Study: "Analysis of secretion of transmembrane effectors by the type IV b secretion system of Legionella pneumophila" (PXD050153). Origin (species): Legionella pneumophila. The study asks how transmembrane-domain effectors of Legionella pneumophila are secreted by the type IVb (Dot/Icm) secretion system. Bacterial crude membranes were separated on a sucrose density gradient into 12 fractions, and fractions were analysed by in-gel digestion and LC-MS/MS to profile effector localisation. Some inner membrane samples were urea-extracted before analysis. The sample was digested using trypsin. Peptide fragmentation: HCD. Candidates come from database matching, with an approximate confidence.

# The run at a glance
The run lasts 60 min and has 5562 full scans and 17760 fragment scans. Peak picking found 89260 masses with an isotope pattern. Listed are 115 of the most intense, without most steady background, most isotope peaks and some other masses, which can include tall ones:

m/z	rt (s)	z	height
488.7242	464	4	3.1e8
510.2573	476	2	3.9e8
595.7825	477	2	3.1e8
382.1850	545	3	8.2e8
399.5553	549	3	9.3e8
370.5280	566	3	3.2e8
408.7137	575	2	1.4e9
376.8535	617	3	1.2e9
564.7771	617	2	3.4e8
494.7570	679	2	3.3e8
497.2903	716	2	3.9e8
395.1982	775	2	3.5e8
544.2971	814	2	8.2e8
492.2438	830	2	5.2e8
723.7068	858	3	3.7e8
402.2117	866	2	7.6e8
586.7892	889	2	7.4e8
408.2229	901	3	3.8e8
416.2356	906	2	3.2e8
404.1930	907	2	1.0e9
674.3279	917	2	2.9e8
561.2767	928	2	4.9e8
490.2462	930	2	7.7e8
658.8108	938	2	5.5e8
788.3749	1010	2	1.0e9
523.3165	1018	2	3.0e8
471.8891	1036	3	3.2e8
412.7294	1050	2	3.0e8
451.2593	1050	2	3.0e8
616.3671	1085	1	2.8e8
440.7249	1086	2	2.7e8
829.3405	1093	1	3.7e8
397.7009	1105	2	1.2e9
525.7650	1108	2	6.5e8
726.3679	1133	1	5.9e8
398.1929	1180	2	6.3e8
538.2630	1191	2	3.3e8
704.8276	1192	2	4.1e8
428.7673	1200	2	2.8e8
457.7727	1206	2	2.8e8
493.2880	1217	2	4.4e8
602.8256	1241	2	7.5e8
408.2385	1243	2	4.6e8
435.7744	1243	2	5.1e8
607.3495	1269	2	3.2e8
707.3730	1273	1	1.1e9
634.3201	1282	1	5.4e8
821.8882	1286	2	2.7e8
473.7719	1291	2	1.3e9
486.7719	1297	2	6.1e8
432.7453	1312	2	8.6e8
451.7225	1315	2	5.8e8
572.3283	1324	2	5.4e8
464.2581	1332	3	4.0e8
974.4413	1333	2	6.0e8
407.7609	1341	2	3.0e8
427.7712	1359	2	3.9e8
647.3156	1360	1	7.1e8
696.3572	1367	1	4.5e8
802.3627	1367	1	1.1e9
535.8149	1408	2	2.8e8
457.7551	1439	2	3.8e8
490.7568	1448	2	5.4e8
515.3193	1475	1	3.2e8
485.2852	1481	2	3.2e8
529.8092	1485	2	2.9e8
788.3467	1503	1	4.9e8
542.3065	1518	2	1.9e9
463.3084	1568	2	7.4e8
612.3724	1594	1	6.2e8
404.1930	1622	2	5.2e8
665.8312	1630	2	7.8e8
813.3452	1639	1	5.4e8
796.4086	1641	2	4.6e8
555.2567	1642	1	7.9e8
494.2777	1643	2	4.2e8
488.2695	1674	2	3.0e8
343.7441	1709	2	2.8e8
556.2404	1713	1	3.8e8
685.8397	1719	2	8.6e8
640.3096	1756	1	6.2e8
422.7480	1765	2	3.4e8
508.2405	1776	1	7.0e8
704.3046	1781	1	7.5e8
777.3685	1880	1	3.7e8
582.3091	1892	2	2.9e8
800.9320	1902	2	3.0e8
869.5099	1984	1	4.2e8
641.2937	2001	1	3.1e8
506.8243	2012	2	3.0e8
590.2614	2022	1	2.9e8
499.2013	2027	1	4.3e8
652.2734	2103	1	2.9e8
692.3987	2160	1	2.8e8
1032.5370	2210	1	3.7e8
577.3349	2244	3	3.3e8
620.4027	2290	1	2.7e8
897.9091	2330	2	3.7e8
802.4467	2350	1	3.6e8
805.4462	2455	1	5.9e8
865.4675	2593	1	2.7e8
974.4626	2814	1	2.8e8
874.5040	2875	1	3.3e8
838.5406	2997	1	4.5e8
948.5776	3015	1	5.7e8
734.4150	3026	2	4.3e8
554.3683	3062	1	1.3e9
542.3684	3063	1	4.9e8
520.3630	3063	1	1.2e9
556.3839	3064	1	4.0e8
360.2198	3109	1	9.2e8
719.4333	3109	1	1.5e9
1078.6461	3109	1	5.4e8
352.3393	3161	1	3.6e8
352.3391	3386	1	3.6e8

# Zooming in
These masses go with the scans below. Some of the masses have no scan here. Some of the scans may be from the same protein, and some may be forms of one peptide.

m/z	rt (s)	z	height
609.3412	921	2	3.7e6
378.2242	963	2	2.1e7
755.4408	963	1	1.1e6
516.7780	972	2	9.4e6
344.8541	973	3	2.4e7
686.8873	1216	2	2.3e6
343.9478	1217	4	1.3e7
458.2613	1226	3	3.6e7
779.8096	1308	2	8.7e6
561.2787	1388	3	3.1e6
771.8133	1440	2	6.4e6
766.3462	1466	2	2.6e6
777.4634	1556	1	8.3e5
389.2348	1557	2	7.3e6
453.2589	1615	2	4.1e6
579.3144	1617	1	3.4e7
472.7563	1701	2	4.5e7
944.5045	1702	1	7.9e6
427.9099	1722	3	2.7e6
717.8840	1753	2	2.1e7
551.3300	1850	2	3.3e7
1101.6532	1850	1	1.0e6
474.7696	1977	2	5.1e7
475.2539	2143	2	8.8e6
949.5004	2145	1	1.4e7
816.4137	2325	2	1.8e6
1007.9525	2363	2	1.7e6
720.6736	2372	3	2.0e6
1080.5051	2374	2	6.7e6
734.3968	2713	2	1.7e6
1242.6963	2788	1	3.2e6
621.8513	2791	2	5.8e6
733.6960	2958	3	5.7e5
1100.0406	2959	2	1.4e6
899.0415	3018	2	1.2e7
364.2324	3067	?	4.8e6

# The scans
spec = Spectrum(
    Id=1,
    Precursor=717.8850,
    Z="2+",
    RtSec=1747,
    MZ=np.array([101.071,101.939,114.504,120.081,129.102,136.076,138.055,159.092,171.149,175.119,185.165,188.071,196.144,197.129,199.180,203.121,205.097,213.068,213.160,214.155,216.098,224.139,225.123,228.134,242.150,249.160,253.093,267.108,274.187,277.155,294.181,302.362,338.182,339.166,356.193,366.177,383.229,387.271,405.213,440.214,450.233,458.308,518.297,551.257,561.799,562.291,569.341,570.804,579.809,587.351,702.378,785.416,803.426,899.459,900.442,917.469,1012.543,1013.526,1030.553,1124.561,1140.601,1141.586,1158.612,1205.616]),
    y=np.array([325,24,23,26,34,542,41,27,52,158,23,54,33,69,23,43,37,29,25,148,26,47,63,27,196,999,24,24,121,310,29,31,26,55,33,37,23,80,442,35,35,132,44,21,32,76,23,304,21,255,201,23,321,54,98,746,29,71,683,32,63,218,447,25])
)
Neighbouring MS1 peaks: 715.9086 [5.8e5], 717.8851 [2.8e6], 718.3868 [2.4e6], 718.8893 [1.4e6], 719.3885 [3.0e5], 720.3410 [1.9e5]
Peaks accounted for: 101.071 = Q immonium, 136.076 = Y immonium, 175.119 = y1, 185.165 = int. IV-28, 213.160 = int. IV, 214.155 = int. IQ-28, 216.098 = int. NT, 228.134 = int. LN, 242.150 = int. IQ, 249.160 = a2, 274.187 = y2, 277.155 = b2, 356.193 = int. QLN, 387.271 = y3, 405.213 = b3, 450.233 = y8-18^2, 458.308 = y4, 518.297 = b4, 569.341 = y5-18, 570.804 = y10-18^2, 579.809 = y10^2, 587.351 = y5, 702.378 = y6, 785.416 = y7-18, 803.426 = y7, 899.459 = y8-18, 900.442 = y8-17, 917.469 = y8, 1012.543 = y9-18, 1013.526 = y9-17, 1030.553 = y9, 1140.601 = y10-18, 1141.586 = y10-17, 1158.612 = y10
Candidate: YIQLNTDEAIVR
Probability correct: 99%
Source protein: DotO (dotO, O54567)

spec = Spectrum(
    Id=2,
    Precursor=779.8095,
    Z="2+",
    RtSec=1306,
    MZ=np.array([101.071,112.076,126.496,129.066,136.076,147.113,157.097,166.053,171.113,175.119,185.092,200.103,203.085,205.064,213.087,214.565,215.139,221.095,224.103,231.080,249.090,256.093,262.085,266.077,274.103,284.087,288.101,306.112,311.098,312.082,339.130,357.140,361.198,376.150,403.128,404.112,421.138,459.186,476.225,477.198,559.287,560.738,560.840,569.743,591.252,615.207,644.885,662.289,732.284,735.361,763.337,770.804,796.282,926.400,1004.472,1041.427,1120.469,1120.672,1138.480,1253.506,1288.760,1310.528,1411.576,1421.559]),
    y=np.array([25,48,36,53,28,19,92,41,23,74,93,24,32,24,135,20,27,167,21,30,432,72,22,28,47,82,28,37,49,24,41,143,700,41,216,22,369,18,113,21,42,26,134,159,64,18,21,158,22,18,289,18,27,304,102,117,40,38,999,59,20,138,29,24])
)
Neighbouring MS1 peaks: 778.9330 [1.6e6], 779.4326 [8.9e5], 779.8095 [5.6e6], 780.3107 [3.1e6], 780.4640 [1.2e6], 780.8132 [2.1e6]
Peaks accounted for: 136.076 = Y immonium, 175.119 = y1, 185.092 = b2-64, 213.087 = int. DP, 221.095 = a2, 231.080 = b2-18, 249.090 = b2, 256.093 = int. TGD-18, 274.103 = int. TGD, 288.101 = b3-18, 306.112 = b3, 357.140 = b4-64, 361.198 = y2, 376.150 = int. PDY, 403.128 = b4-18, 421.138 = b4, 476.225 = y3, 477.198 = int. PDYT, 560.738 = y9-18^2, 569.743 = y9^2, 591.252 = y4, 615.207 = b6-18, 662.289 = y5, 732.284 = b7-64, 763.337 = y6, 770.804 = parent-18^2, 796.282 = b7, 926.400 = y7, 1041.427 = y8, 1120.469 = y9-18, 1138.480 = y9, 1253.506 = y10, 1310.528 = y11, 1411.576 = y12
Candidate: M(+15.99)TGDPDYTADDWR
Probability correct: 99%
Source protein: DotO (dotO, O54567)

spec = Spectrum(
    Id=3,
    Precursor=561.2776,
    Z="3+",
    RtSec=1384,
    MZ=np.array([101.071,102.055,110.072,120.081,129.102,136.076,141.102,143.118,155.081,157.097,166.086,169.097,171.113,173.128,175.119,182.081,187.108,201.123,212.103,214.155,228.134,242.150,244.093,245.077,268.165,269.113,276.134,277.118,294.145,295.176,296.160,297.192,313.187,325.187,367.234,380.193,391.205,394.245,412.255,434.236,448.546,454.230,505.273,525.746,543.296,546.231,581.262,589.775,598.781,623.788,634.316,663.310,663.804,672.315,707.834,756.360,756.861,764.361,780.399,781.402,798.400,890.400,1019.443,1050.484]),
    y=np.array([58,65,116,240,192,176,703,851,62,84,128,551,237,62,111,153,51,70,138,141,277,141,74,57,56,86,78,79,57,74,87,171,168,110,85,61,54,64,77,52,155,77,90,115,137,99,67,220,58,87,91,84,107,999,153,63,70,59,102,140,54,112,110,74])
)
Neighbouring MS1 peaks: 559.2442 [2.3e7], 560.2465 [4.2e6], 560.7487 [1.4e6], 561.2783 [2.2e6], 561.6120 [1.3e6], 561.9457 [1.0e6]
Peaks accounted for: 102.055 = E immonium, 136.076 = Y immonium, 175.119 = y1, 434.236 = y4, 505.273 = y5, 634.316 = y6
Candidate: MIKDIYDPAEATASR at M+1
Probability correct: 60%
Source protein: DotO (dotO, O54567), if the peptide is right

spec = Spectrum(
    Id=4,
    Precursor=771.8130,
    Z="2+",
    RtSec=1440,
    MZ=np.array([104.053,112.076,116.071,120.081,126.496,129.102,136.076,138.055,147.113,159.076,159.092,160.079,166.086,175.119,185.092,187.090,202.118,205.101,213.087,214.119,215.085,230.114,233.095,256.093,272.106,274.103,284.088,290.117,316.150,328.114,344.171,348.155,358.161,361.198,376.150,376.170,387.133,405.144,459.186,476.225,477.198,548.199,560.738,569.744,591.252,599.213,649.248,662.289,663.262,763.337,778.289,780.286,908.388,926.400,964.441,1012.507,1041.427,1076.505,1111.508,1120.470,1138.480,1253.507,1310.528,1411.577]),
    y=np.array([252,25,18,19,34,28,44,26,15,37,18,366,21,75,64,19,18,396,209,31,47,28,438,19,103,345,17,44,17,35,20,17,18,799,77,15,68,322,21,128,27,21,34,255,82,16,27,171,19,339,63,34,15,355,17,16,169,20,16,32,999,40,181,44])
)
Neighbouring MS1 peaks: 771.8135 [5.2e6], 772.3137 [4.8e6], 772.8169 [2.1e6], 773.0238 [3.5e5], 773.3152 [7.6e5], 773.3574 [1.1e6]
Relative to scan 2, this peptide measures about 15.99 Da lighter. Shared peaks include that scan's y6, y7, y8, y9, y9^2, y10, y11 and y12. Shifted by that mass: that scan's b2 to 233.095, b3 to 290.117, b4 to 405.144, b7 to 780.286.
Peaks accounted for: 104.053 = M immonium, 136.076 = Y immonium, 159.076 = int. TG, 159.092 = W immonium, 175.119 = y1, 185.092 = int. DP-28, 205.101 = a2, 213.087 = int. DP, 215.085 = b2-18, 233.095 = b2, 256.093 = int. TGD-18, 272.106 = b3-18, 274.103 = int. TGD, 290.117 = b3, 328.114 = int. DPD, 344.171 = y2-17, 361.198 = y2, 376.150 = int. PDY, 387.133 = b4-18, 405.144 = b4, 476.225 = y3, 477.198 = int. PDYT, 560.738 = y9-18^2, 569.744 = y9^2, 591.252 = y4, 599.213 = b6-18, 662.289 = y5, 663.262 = int. PDYTAD, 763.337 = y6, 780.286 = b7, 908.388 = y7-18, 926.400 = y7, 1041.427 = y8, 1120.470 = y9-18, 1138.480 = y9, 1253.507 = y10, 1310.528 = y11, 1411.577 = y12
Candidate: MTGDPDYTADDWR
Probability correct: 99%
Source protein: DotO (dotO, O54567)

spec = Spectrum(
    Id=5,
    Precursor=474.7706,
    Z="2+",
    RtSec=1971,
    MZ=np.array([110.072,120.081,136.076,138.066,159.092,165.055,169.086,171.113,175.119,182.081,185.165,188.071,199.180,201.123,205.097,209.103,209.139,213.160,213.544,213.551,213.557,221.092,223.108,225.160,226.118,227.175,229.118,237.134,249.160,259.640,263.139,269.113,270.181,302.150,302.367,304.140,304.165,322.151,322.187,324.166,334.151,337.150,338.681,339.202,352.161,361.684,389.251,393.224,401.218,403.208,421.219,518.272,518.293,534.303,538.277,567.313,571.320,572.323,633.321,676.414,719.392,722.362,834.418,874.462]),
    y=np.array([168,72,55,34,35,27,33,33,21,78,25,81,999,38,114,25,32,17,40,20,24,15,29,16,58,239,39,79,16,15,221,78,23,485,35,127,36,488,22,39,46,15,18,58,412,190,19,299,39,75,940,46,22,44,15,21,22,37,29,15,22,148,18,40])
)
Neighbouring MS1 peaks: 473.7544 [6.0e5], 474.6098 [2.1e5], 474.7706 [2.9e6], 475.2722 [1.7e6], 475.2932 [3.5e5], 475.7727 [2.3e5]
Peaks accounted for: 110.072 = H immonium, 159.092 = W immonium, 199.180 = a2, 205.097 = y1, 227.175 = b2, 302.150 = y2, 304.140 = int. PSH-18, 322.151 = int. PSH, 324.166 = int. SHV, 361.684 = y6^2, 401.218 = y3, 421.219 = int. PSHV, 518.272 = int. PSHVP, 538.277 = y4, 722.362 = y6
Candidate: ILPSHVPW
Probability correct: 98%
Source protein: DotO (dotO, O54567)

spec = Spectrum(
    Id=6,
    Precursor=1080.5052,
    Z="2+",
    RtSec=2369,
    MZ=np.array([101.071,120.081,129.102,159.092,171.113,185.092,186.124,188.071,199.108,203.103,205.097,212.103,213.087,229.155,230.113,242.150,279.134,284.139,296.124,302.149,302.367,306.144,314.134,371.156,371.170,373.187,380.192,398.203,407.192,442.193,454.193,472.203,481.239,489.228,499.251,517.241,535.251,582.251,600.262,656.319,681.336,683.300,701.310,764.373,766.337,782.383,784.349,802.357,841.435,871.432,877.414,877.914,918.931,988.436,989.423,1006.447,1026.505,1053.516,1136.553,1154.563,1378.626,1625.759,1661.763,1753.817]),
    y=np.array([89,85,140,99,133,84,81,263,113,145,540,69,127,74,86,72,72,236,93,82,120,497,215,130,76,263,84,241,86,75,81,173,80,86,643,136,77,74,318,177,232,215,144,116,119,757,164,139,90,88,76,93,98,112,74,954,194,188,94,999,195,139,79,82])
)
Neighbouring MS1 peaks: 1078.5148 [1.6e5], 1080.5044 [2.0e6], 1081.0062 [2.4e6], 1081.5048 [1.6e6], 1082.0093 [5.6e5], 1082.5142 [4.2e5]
Peaks accounted for: 101.071 = Q immonium, 120.081 = F immonium, 159.092 = W immonium, 171.113 = a2, 185.092 = int. PD-28, 186.124 = int. GK, 199.108 = b2, 203.103 = int. TT, 205.097 = y1, 212.103 = int. QT-18, 213.087 = int. PD, 230.113 = int. QT, 284.139 = int. PW, 296.124 = b3-18, 306.144 = y2, 314.134 = b3, 371.156 = b4, 373.187 = int. PFQ, 398.203 = int. PDGK, 407.192 = y3, 472.203 = int. PGSTE, 481.239 = b5-18, 499.251 = b5, 517.241 = y4-18, 535.251 = y4, 600.262 = int. PGSTEQ, 656.319 = int. PWPFQ, 681.336 = int. PDGKPW, 764.373 = b7-18, 782.383 = b7, 877.414 = b16^2, 877.914 = b16^2 isotope, 918.931 = b17-18^2, 988.436 = y9-18, 989.423 = y9-17, 1006.447 = y9, 1026.505 = b9, 1136.553 = b10-18, 1154.563 = b10, 1378.626 = y12, 1625.759 = b15, 1661.763 = y14, 1753.817 = b16
Candidate: TPDGKPWPFQPGSTEQTTW
Probability correct: 99%
Source protein: DotO (dotO, O54567)

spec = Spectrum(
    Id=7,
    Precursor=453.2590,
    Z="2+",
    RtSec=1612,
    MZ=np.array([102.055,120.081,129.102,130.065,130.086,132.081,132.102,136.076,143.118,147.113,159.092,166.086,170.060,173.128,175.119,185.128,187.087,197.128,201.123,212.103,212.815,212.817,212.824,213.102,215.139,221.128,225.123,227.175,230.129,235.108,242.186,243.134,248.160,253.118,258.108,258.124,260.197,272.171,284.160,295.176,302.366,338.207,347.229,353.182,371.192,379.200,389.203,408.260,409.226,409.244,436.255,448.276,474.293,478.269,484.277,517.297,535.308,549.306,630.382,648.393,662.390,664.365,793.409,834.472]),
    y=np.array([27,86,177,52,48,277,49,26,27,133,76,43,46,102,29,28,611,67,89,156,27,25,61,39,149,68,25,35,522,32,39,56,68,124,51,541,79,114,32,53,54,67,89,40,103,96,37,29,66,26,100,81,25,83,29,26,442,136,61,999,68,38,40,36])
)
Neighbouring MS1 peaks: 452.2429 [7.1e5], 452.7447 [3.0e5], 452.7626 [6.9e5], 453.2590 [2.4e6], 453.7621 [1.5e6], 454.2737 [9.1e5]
Peaks accounted for: 129.102 = y1-18, 130.086 = y1-17, 147.113 = y1, 159.092 = W immonium, 173.128 = int. LS-28, 201.123 = int. LS, 230.129 = a2, 242.186 = y2-18, 258.124 = b2, 260.197 = y2, 347.229 = y3, 389.203 = int. LSTS, 409.226 = y7-17^2, 448.276 = y4, 517.297 = y5-18, 535.308 = y5, 630.382 = y6-18, 648.393 = y6, 834.472 = y7
Candidate: AWLSTSLK
Probability correct: 99%
Source protein: DotO (dotO, O54567)

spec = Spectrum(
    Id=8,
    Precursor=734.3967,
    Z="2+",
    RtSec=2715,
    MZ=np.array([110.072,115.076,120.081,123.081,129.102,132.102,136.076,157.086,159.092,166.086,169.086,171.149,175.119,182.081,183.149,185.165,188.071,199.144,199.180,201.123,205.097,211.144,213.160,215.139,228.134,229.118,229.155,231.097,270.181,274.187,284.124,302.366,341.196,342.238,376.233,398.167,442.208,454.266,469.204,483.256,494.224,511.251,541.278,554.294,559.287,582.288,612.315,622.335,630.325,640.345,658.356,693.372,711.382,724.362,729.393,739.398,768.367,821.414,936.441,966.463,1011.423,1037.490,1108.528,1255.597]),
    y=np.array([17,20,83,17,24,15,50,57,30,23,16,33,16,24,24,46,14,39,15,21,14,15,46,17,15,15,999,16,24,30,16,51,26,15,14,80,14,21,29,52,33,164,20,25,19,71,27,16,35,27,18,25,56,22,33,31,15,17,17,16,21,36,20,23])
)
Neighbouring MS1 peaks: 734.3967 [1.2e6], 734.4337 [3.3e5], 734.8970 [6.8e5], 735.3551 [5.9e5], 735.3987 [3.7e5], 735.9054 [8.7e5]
Peaks accounted for: 132.102 = y1, 159.092 = W immonium, 171.149 = a2, 199.144 = b2, 211.144 = y2-18, 228.134 = int. NI, 229.155 = y2, 270.181 = b3, 284.124 = int. PEG, 342.238 = y3, 398.167 = int. PEGN, 454.266 = b5-18, 511.251 = int. PEGNI, 640.345 = b6-18, 658.356 = b6, 711.382 = b7-18, 729.393 = b7, 739.398 = y7
Candidate: VVATTWAPEGNIPL
Probability correct: 99%
Source protein: DotO (dotO, O54567)

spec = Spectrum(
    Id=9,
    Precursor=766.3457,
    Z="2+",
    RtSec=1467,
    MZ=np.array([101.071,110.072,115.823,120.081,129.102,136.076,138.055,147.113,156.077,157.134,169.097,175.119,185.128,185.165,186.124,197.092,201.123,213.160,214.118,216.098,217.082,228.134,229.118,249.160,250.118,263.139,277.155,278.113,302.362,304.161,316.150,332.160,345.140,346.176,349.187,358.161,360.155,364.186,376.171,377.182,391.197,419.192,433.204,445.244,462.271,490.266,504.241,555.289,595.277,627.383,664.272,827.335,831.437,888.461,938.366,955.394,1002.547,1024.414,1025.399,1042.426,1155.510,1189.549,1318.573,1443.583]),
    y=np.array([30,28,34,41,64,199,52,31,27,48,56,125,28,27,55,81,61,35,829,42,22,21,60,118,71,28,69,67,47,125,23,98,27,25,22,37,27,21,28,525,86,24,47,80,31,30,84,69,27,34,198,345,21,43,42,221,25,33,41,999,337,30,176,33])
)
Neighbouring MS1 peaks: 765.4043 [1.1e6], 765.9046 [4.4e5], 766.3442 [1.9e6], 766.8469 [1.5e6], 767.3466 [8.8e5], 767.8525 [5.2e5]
Peaks accounted for: 101.071 = Q immonium, 136.076 = Y immonium, 175.119 = y1, 186.124 = a2, 197.092 = b2-17, 201.123 = int. LS, 214.118 = b2, 216.098 = int. SQ, 249.160 = int. YL-28, 250.118 = int. NY-28, 277.155 = int. YL, 278.113 = int. NY, 304.161 = y2, 346.176 = int. YLS-18, 349.187 = a3, 360.155 = b3-17, 364.186 = int. YLS, 377.182 = b3, 391.197 = int. NYL, 433.204 = y3, 462.271 = a4, 490.266 = b4, 504.241 = y4, 664.272 = y5, 827.335 = y6, 938.366 = y7-17, 955.394 = y7, 1024.414 = y8-18, 1025.399 = y8-17, 1042.426 = y8, 1155.510 = y9, 1318.573 = y10
Candidate: VNYLSQYC(+57.02)AEER
Probability correct: 99%
Source protein: DotO (dotO, O54567)

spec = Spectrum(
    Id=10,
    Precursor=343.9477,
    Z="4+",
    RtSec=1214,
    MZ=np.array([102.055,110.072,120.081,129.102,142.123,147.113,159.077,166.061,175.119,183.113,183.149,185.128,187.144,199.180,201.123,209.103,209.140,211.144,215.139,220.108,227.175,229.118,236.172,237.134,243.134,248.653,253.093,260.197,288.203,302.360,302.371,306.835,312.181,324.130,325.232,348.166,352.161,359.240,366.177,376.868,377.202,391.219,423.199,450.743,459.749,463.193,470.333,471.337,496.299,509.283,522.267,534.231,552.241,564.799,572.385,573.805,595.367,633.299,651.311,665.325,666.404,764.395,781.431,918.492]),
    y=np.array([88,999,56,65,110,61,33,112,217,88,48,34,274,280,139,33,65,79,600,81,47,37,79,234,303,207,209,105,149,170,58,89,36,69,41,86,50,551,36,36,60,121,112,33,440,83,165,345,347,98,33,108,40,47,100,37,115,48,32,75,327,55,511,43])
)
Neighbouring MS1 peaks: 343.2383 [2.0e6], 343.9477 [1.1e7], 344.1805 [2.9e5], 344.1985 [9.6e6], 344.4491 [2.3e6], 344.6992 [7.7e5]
Peaks accounted for: 102.055 = E immonium, 110.072 = H immonium, 175.119 = y1, 185.128 = int. AI, 199.180 = a2, 201.123 = int. EV-28, 209.103 = int. HA, 209.140 = int. VH-28, 215.139 = int. LE-28, 227.175 = b2, 229.118 = int. EV, 237.134 = int. VH, 243.134 = int. LE, 248.653 = y4^2, 253.093 = int. HD, 288.203 = y2, 306.835 = y8^3, 324.130 = int. HDA, 348.166 = int. EVH-18, 352.161 = int. VHD, 359.240 = y3, 366.177 = int. EVH, 391.219 = y7^2, 423.199 = int. VHDA, 450.743 = y8-18^2, 459.749 = y8^2, 496.299 = y4, 509.283 = y9^2, 564.799 = y10-18^2, 573.805 = y10^2, 595.367 = y5, 666.404 = y6, 781.431 = y7, 918.492 = y8
Candidate: LLEVHDAVHAIR
Probability correct: 99%
Source protein: DotO (dotO, O54567)

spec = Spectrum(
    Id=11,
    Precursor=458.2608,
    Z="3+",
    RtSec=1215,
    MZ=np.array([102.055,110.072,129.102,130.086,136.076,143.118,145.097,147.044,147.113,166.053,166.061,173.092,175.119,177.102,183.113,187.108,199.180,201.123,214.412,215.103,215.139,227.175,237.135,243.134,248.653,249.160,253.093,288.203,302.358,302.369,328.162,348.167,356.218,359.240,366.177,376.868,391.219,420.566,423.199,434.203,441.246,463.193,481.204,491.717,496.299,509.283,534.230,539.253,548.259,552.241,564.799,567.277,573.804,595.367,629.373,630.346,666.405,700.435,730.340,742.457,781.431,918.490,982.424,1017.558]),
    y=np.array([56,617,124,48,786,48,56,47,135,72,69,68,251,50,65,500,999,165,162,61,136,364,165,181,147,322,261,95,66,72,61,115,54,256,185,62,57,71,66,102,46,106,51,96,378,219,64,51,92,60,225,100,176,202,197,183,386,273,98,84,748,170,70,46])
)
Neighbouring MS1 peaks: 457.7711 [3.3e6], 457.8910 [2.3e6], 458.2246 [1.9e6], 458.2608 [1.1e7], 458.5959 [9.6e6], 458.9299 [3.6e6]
Same neutral mass as scan 10, at another charge and at about the same time. The peaks in common include scan 10's y4^2, y5, y6, y7, y7^2, y8, y9^2 and y10^2.
Peaks accounted for: 102.055 = E immonium, 110.072 = H immonium, 175.119 = y1, 199.180 = a2, 215.139 = int. LE-28, 227.175 = b2, 237.135 = int. VH, 243.134 = int. LE, 248.653 = y4^2, 253.093 = int. HD, 288.203 = y2, 348.167 = int. EVH-18, 356.218 = b3, 359.240 = y3, 366.177 = int. EVH, 391.219 = y7^2, 420.566 = y11^3, 423.199 = int. VHDA, 481.204 = int. EVHD, 496.299 = y4, 509.283 = y9^2, 564.799 = y10-18^2, 573.804 = y10^2, 595.367 = y5, 630.346 = y11^2, 666.405 = y6, 781.431 = y7, 918.490 = y8, 1017.558 = y9
Candidate: LLEVHDAVHAIR
Probability correct: 99%
Source protein: DotO (dotO, O54567)

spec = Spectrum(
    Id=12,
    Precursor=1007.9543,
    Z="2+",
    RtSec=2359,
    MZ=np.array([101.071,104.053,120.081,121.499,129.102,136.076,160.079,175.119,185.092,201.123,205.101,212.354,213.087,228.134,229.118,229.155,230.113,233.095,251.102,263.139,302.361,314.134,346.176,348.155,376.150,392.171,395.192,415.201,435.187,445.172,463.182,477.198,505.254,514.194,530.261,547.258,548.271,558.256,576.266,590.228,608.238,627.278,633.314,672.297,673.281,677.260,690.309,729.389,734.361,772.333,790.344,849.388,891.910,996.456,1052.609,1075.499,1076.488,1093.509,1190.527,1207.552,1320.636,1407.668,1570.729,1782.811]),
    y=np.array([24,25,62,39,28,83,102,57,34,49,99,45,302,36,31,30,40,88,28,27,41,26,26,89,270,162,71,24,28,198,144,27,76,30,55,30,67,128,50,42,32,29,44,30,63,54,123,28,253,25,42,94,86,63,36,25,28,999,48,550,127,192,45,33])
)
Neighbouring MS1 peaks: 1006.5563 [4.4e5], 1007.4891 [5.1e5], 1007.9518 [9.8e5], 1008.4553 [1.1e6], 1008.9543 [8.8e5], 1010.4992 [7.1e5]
Peaks accounted for: 101.071 = Q immonium, 104.053 = M immonium, 120.081 = F immonium, 136.076 = Y immonium, 175.119 = y1, 185.092 = int. PD-28, 201.123 = int. SI, 205.101 = a2, 213.087 = int. PD, 228.134 = int. IN, 230.113 = int. TQ, 233.095 = b2, 251.102 = int. YS, 314.134 = int. TPD, 376.150 = int. PDY, 392.171 = y3, 445.172 = b4, 463.182 = int. PDYS, 477.198 = int. TPDY, 505.254 = y4, 547.258 = y9^2, 576.266 = int. PDYSI, 590.228 = b5-18, 608.238 = b5, 633.314 = y5, 677.260 = b6-18, 690.309 = int. PDYSIN, 734.361 = y6, 790.344 = b7-18, 849.388 = y7, 891.910 = y15^2, 996.456 = y8, 1075.499 = y9-18, 1076.488 = y9-17, 1093.509 = y9, 1190.527 = y10-17, 1207.552 = y10, 1320.636 = y11, 1407.668 = y12, 1570.729 = y13, 1782.811 = y15
Candidate: MTPDYSINPFDTQLGC(+57.02)R
Probability correct: 99%
Source protein: DotO (dotO, O54567)

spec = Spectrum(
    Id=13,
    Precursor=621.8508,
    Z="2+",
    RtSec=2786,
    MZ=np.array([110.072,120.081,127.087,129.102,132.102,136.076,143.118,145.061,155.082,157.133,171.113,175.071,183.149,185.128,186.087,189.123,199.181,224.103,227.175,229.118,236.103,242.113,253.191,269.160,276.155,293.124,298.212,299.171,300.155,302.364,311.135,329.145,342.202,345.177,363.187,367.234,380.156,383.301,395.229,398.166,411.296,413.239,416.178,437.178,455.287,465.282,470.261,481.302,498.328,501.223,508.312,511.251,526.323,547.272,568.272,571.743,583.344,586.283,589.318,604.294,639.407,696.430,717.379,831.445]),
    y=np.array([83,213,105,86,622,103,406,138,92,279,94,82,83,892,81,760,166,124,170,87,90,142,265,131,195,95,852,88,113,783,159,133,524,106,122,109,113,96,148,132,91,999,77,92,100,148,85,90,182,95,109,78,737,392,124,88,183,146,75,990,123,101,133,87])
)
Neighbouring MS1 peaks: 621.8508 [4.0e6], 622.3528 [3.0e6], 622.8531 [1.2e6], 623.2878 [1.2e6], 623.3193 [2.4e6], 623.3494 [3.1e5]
Peaks accounted for: 127.087 = int. GP-28, 132.102 = y1, 145.061 = int. SG, 155.082 = int. GP, 157.133 = a2, 171.113 = y2-18, 175.071 = int. SS, 185.128 = b2, 189.123 = y2, 199.181 = int. II-28, 224.103 = int. GPS-18, 227.175 = int. II, 229.118 = int. ID, 242.113 = int. GPS, 276.155 = y3, 298.212 = b3, 329.145 = int. GPSS, 342.202 = int. IID, 345.177 = y4-18, 363.187 = y4, 383.301 = a4, 411.296 = b4, 413.239 = int. AIID, 416.178 = int. PSSSG, 455.287 = int. IIDI, 498.328 = a5, 508.312 = b5-18, 526.323 = b5, 547.272 = y6, 586.283 = y7-18, 604.294 = y7, 639.407 = b6, 696.430 = b7, 717.379 = y8
Candidate: IAIIDIGPSSSGL
Probability correct: 99%
Source protein: DotO (dotO, O54567)

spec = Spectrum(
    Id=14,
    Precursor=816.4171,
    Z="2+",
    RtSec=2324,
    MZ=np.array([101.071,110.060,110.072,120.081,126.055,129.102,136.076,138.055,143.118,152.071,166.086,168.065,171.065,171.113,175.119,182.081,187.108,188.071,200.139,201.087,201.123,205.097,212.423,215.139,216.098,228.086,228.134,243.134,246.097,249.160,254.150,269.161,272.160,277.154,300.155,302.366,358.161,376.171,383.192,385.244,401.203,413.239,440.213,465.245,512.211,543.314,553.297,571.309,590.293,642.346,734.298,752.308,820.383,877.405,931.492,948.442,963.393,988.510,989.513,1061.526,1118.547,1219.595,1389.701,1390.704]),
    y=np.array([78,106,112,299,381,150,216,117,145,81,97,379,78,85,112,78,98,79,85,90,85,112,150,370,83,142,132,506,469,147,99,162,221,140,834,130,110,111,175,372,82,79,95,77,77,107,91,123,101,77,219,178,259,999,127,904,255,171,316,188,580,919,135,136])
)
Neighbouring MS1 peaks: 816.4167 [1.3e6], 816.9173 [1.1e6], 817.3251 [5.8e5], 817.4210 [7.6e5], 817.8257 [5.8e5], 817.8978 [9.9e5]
Peaks accounted for: 120.081 = F immonium, 143.118 = int. GI-28, 171.113 = int. GI, 175.119 = y1, 215.139 = a2, 243.134 = b2, 272.160 = a3, 300.155 = b3, 385.244 = a4, 401.203 = int. EGIT, 413.239 = b4, 465.245 = y3, 543.314 = a6, 553.297 = b6-18, 571.309 = b6, 820.383 = y6, 877.405 = y7, 948.442 = y8, 1061.526 = y9, 1118.547 = y10, 1219.595 = y11, 1389.701 = y13, 1390.704 = y13 isotope
Candidate: IEGITGLAGPEEFE(+14.02)R
Probability correct: 80%
Source protein: DotO (dotO, O54567), if the peptide is right

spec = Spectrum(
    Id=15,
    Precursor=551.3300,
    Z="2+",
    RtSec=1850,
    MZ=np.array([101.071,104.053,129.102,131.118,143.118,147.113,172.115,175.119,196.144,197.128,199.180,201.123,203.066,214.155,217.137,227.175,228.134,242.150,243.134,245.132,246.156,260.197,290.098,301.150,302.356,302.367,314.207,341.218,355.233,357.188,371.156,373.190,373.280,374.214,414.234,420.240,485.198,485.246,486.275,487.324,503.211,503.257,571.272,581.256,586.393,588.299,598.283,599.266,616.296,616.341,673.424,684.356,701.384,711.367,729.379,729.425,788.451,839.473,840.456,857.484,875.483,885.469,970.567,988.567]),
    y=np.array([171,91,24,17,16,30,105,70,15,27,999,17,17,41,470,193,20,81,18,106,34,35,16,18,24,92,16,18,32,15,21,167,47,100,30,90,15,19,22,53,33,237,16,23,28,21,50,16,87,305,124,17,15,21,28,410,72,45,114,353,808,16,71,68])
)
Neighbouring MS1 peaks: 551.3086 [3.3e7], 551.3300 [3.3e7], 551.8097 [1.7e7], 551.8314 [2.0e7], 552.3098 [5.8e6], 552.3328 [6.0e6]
Peaks accounted for: 129.102 = y1-18, 147.113 = y1, 199.180 = a2, 201.123 = int. IS, 203.066 = int. SD, 227.175 = b2, 228.134 = int. NL, 260.197 = y2, 290.098 = int. SDS, 301.150 = int. SVN, 314.207 = b3, 341.218 = int. NLL, 373.280 = y3, 414.234 = int. SVNL, 486.275 = y9-17^2, 487.324 = y4, 586.393 = y5, 673.424 = y6, 701.384 = a7, 711.367 = b7-18, 729.379 = b7, 788.451 = y7, 875.483 = y8, 988.567 = y9
Candidate: LISDSVNLLK
Probability correct: 99%
Source protein: DotO (dotO, O54567)

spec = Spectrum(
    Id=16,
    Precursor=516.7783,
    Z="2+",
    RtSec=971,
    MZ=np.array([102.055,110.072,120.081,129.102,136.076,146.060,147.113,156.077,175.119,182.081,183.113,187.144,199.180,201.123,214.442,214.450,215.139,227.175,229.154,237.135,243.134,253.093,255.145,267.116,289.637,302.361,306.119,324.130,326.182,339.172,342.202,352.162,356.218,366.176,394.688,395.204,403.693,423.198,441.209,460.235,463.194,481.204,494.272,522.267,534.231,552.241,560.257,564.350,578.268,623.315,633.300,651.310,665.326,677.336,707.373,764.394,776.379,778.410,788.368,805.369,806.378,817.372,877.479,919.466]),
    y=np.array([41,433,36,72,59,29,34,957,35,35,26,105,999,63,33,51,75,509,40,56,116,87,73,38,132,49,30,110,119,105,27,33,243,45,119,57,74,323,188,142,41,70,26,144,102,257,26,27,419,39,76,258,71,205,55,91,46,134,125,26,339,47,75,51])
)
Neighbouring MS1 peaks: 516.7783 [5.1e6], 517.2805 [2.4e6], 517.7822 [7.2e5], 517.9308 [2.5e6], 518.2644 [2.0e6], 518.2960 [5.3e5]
Compared with scan 11, this peptide measures about 340.22 Da lighter. Shared peaks include scan 11's b2 and b3. Shifted by that mass: that scan's y4 to 156.077 (y1 here), y5 to 255.145 (y2 here), y6 to 326.182 (y3 here), y7 to 441.209 (y4 here), y8 to 578.268 (y5 here).
Peaks accounted for: 102.055 = E immonium, 110.072 = H immonium, 156.077 = y1, 199.180 = a2, 215.139 = int. LE-28, 227.175 = b2, 237.135 = y2-18, 243.134 = int. LE, 253.093 = int. HD, 255.145 = y2, 289.637 = y5^2, 324.130 = int. HDA, 326.182 = y3, 339.172 = y6^2, 342.202 = int. LEV, 352.162 = int. VHD, 356.218 = b3, 366.176 = int. EVH, 394.688 = y7-18^2, 403.693 = y7^2, 423.198 = y4-18, 441.209 = y4, 460.235 = y8^2, 481.204 = int. EVHD, 560.257 = y5-18, 578.268 = y5, 677.336 = y6, 707.373 = b6, 778.410 = b7, 788.368 = y7-18, 806.378 = y7, 877.479 = b8, 919.466 = y8
Candidate: LLEVHDAVH
Probability correct: 99%
Source protein: DotO (dotO, O54567)

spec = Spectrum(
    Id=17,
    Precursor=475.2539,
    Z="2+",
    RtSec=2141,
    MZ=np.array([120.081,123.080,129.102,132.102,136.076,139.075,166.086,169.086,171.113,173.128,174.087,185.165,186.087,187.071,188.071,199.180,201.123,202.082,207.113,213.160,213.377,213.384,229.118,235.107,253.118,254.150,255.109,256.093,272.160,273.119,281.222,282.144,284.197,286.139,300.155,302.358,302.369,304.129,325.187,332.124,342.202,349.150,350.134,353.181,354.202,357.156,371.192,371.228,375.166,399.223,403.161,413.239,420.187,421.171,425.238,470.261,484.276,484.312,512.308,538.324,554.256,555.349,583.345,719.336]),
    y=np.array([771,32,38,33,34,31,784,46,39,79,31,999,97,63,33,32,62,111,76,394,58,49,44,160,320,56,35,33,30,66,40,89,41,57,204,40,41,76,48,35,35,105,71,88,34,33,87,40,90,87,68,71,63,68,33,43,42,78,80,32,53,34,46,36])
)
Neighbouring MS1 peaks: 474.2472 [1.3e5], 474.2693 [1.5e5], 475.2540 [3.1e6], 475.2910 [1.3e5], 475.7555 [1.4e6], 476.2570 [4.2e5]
Peaks accounted for: 120.081 = F immonium, 166.086 = y1, 171.113 = int. GL, 174.087 = int. NS-28, 185.165 = a2, 186.087 = int. AN, 187.071 = int. EG, 201.123 = int. VE-28, 202.082 = int. NS, 213.160 = b2, 229.118 = int. VE, 235.107 = y2-18, 253.118 = y2, 255.109 = int. ANS-18, 273.119 = int. ANS, 282.144 = int. EGL-18, 286.139 = int. VEG, 300.155 = int. EGL, 342.202 = b3, 349.150 = y3-18, 350.134 = y3-17, 371.192 = int. EGLA, 371.228 = a4, 399.223 = b4, 420.187 = y4-18, 421.171 = y4-17, 484.312 = a5, 512.308 = b5, 555.349 = a6, 583.345 = b6, 719.336 = y7-18
Candidate: LVEGLANSF
Probability correct: 99%
Source protein: DotO (dotO, O54567)

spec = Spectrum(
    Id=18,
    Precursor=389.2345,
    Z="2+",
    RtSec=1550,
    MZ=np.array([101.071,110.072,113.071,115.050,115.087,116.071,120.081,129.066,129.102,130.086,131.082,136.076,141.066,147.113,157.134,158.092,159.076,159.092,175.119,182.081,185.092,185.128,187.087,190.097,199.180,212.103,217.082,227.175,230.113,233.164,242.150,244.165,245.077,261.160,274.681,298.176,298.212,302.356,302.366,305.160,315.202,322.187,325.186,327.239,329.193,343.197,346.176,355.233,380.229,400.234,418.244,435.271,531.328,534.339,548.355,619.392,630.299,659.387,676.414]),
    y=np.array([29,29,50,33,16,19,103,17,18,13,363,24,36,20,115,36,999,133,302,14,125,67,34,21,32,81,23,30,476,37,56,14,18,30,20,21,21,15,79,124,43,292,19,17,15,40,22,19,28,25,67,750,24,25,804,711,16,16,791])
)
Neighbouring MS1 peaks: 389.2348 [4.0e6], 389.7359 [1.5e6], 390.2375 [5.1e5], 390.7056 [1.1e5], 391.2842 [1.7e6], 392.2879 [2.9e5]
Peaks accounted for: 101.071 = int. GA-28, 120.081 = F immonium, 129.066 = int. GA, 131.082 = a2, 141.066 = b2-18, 157.134 = int. AL-28, 158.092 = y1-17, 159.076 = b2, 175.119 = y1, 185.128 = int. AL, 199.180 = int. LL-28, 212.103 = b3-18, 227.175 = int. LL, 230.113 = b3, 233.164 = int. LF-28, 242.150 = int. GAL, 261.160 = int. LF, 274.681 = y4^2, 298.212 = int. ALL, 305.160 = y2-17, 315.202 = a4, 322.187 = y2, 325.186 = b4-18, 343.197 = b4, 355.233 = int. GALL, 380.229 = parent-18^2, 418.244 = y3-17, 435.271 = y3, 531.328 = y4-17, 548.355 = y4, 619.392 = y5, 659.387 = y6-17, 676.414 = y6
Candidate: TGALLFR
Probability correct: 99%
Source protein: DotO (dotO, O54567)

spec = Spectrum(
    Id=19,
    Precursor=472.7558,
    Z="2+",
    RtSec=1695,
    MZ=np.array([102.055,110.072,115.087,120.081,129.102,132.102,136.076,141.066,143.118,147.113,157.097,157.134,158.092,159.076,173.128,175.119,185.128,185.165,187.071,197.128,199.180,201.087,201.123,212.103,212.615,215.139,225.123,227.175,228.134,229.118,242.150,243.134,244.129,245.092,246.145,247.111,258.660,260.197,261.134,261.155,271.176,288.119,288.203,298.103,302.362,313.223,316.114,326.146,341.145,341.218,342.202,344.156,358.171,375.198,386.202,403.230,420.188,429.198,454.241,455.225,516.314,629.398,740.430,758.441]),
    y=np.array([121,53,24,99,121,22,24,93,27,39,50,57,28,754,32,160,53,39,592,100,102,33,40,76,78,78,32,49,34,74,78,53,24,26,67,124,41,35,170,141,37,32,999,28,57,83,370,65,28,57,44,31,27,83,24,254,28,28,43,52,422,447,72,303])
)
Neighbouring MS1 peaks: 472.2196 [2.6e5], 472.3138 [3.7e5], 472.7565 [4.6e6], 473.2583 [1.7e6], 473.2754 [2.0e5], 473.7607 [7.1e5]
Peaks accounted for: 102.055 = E immonium, 158.092 = y1-17, 159.076 = a2, 175.119 = y1, 187.071 = b2, 199.180 = int. II-28, 201.087 = int. AE, 201.123 = int. ID-28, 215.139 = int. EI-28, 225.123 = int. EI-18, 227.175 = int. II, 229.118 = int. ID, 243.134 = int. EI, 258.660 = y4^2, 271.176 = y2-17, 288.119 = a3, 288.203 = y2, 298.103 = b3-18, 316.114 = b3, 342.202 = int. IID, 386.202 = y3-17, 403.230 = y3, 429.198 = b4, 516.314 = y4, 629.398 = y5, 740.430 = y6-18, 758.441 = y6
Candidate: DAEIIDLR
Probability correct: 99%
Source protein: DotO (dotO, O54567)

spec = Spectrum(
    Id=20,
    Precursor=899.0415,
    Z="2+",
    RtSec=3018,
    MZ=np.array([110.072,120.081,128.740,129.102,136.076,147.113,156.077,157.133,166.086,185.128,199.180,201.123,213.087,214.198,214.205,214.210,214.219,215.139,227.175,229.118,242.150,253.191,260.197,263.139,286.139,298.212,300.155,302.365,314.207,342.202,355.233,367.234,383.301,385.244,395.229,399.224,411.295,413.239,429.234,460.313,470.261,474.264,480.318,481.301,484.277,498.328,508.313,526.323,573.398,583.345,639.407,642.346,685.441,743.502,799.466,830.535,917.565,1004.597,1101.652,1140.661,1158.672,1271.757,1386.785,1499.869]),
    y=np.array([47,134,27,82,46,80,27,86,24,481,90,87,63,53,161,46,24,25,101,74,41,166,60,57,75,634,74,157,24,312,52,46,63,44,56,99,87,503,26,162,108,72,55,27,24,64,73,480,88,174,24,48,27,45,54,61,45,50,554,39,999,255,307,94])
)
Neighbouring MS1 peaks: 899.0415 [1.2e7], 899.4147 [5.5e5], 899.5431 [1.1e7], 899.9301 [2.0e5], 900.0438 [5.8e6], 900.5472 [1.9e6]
Compared with scan 13, this peptide measures about 554.38 Da heavier. Shared peaks include scan 13's b2, b3, b4, b5 and b6. Moved by the same mass: scan 13's y2 to 743.502 (y7 here), y3 to 830.535 (y8 here), y4 to 917.565 (y9 here), y6 to 1101.652 (y11 here), y7 to 1158.672 (y12 here).
Peaks accounted for: 129.102 = y1-18, 147.113 = y1, 157.133 = a2, 185.128 = b2, 199.180 = int. II-28, 201.123 = int. IS, 227.175 = int. II, 229.118 = int. ID, 260.197 = y2, 286.139 = int. DIG, 298.212 = b3, 314.207 = int. LIS, 342.202 = int. IID, 383.301 = a4, 399.224 = int. IDIG, 411.295 = b4, 413.239 = int. AIID, 460.313 = y4, 498.328 = a5, 508.313 = b5-18, 526.323 = b5, 573.398 = y5, 639.407 = b6, 743.502 = y7, 830.535 = y8, 917.565 = y9, 1004.597 = y10, 1101.652 = y11, 1140.661 = y12-18, 1158.672 = y12, 1271.757 = y13, 1386.785 = y14, 1499.869 = y15
Candidate: IAIIDIGPSSSGLISLLK
Probability correct: 99%
Source protein: DotO (dotO, O54567)

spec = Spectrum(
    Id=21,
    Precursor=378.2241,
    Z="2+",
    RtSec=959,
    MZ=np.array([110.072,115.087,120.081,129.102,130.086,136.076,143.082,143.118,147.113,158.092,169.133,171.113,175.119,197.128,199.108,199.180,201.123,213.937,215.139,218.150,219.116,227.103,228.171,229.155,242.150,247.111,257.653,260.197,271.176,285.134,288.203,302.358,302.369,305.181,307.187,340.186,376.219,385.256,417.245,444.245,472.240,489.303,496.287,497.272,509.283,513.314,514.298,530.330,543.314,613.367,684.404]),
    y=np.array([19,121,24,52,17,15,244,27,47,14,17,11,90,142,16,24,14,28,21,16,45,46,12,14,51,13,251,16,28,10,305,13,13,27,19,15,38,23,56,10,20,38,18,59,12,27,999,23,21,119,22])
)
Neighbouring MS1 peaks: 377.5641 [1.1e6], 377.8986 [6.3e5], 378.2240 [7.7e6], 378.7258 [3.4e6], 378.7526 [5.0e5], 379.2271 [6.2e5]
Peaks accounted for: 115.087 = a2, 143.082 = b2, 143.118 = int. AV-28, 158.092 = y1-17, 169.133 = int. VP-28, 171.113 = int. AV, 175.119 = y1, 197.128 = int. VP, 199.108 = int. PE-28, 227.103 = int. PE, 242.150 = b3, 257.653 = y4^2, 271.176 = y2-17, 288.203 = y2, 307.187 = y5^2, 340.186 = int. PEI, 417.245 = y3, 496.287 = y4-18, 497.272 = y4-17, 514.298 = y4, 613.367 = y5, 684.404 = y6
Candidate: AAVPEIR
Probability correct: 99%
Source protein: DotO (dotO, O54567)

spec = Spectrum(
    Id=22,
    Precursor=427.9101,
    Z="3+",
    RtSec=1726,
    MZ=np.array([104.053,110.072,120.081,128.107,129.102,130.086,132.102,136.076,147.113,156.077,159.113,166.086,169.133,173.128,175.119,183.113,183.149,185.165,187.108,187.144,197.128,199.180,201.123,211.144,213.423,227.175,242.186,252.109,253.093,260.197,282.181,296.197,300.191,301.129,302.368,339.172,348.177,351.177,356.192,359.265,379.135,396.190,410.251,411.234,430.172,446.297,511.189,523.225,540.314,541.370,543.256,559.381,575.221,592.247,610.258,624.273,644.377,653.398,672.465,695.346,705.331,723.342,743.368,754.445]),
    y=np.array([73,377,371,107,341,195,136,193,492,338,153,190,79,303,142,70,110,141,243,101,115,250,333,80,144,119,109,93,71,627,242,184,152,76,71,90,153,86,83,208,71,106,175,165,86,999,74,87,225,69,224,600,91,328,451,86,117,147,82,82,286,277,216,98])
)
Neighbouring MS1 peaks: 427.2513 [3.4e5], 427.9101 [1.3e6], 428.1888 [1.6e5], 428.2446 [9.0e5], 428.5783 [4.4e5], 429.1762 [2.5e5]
Peaks accounted for: 110.072 = H immonium, 129.102 = y1-18, 130.086 = y1-17, 147.113 = y1, 159.113 = int. SV-28, 173.128 = int. SL-28, 183.113 = int. SL-18, 187.108 = int. SV, 199.180 = int. LL-28, 201.123 = int. SL, 227.175 = int. LL, 242.186 = y2-18, 252.109 = int. NH, 253.093 = int. HD, 260.197 = y2, 282.181 = int. LSV-18, 300.191 = int. LSV, 351.177 = b3, 359.265 = y3, 446.297 = y4, 523.225 = b5, 541.370 = y5-18, 559.381 = y5, 592.247 = b6-18, 610.258 = b6, 672.465 = y6, 695.346 = a7, 705.331 = b7-18, 723.342 = b7
Candidate: VNHDGSLLSVLK
Probability correct: 99%
Source protein: DotO (dotO, O54567)

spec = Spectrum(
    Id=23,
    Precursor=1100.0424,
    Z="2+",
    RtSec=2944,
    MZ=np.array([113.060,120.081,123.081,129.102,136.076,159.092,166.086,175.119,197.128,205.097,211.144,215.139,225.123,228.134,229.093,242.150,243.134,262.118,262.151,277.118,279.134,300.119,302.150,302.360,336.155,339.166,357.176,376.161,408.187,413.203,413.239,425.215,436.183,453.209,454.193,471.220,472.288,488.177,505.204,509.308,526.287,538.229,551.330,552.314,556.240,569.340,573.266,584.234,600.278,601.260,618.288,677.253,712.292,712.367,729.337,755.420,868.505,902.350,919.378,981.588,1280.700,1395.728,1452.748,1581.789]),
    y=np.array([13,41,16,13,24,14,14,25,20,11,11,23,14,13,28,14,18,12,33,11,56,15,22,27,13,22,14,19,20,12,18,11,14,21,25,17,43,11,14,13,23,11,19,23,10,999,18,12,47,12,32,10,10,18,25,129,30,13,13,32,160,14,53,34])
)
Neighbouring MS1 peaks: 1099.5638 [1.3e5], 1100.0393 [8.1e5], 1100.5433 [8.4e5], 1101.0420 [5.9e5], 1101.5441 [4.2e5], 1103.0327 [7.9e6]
Peaks accounted for: 120.081 = F immonium, 159.092 = W immonium, 175.119 = y1, 211.144 = int. PL, 215.139 = a2, 225.123 = b2-18, 228.134 = int. LN, 229.093 = int. NN, 243.134 = b2, 262.118 = int. NF, 262.151 = y2, 277.118 = int. FE, 300.119 = int. DPS, 339.166 = b3-18, 357.176 = b3, 376.161 = int. NNF, 413.203 = int. PSDL, 453.209 = b4-18, 454.193 = b4-17, 471.220 = b4, 472.288 = y4, 505.204 = int. NNFE, 526.287 = int. PSDLL, 551.330 = y5-18, 552.314 = y5-17, 569.340 = y5, 600.278 = b5-18, 601.260 = b5-17, 618.288 = b5, 712.367 = int. PSDLLW, 755.420 = y6, 868.505 = y7, 902.350 = b8-17, 919.378 = b8, 981.588 = y8, 1280.700 = y11, 1395.728 = y12, 1452.748 = y13, 1581.789 = y14
Candidate: ELNNFEGDPSDLLWPPLSR
Probability correct: 99%
Source protein: DotO (dotO, O54567)

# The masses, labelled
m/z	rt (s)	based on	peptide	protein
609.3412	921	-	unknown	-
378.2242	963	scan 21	AAVPEIR	dotO
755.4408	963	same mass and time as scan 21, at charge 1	AAVPEIR	dotO
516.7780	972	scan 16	LLEVHDAVH	dotO
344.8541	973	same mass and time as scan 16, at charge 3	LLEVHDAVH	dotO
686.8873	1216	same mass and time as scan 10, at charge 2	LLEVHDAVHAIR	dotO
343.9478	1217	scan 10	LLEVHDAVHAIR	dotO
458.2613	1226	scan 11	LLEVHDAVHAIR	dotO
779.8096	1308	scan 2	M(+15.99)TGDPDYTADDWR	dotO
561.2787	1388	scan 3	MIKDIYDPAEATASR at M+1 (uncertain)	dotO, if the peptide is right
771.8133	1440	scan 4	MTGDPDYTADDWR	dotO
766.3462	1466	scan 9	VNYLSQYC(+57.02)AEER	dotO
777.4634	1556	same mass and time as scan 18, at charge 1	TGALLFR	dotO
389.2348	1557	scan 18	TGALLFR	dotO
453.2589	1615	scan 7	AWLSTSLK	dotO
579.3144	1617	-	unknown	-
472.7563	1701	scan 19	DAEIIDLR	dotO
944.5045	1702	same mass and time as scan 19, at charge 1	DAEIIDLR	dotO
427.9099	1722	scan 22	VNHDGSLLSVLK	dotO
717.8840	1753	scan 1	YIQLNTDEAIVR	dotO
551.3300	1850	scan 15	LISDSVNLLK	dotO
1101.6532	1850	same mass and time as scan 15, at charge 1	LISDSVNLLK	dotO
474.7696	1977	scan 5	ILPSHVPW	dotO
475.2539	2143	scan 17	LVEGLANSF	dotO
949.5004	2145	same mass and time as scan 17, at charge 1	LVEGLANSF	dotO
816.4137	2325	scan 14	IEGITGLAGPEEFE(+14.02)R (uncertain)	dotO, if the peptide is right
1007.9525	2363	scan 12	MTPDYSINPFDTQLGC(+57.02)R	dotO
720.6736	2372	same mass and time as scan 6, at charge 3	TPDGKPWPFQPGSTEQTTW	dotO
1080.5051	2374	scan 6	TPDGKPWPFQPGSTEQTTW	dotO
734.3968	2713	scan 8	VVATTWAPEGNIPL	dotO
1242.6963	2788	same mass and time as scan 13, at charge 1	IAIIDIGPSSSGL	dotO
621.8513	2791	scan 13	IAIIDIGPSSSGL	dotO
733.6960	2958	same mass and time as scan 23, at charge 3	ELNNFEGDPSDLLWPPLSR	dotO
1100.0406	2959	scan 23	ELNNFEGDPSDLLWPPLSR	dotO
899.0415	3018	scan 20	IAIIDIGPSSSGLISLLK	dotO
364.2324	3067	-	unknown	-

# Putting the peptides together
- Scans 1, 2, 4, 5, 6, 7, 8, 9, 10, 11, 12, 13, 15, 16, 17, 18, 19, 20, 21, 22 and 23: 19 peptides of DotO (dotO, O54567). These scans cover residues 17-24, 43-54, 70-78, 130-141, 185-191, 214-238, 250-268, 274-281, 312-319, 352-373, 376-389, 458-483, 518-535 and 553-569 of its 1009 residues. Scans 3 and 14 may belong here too.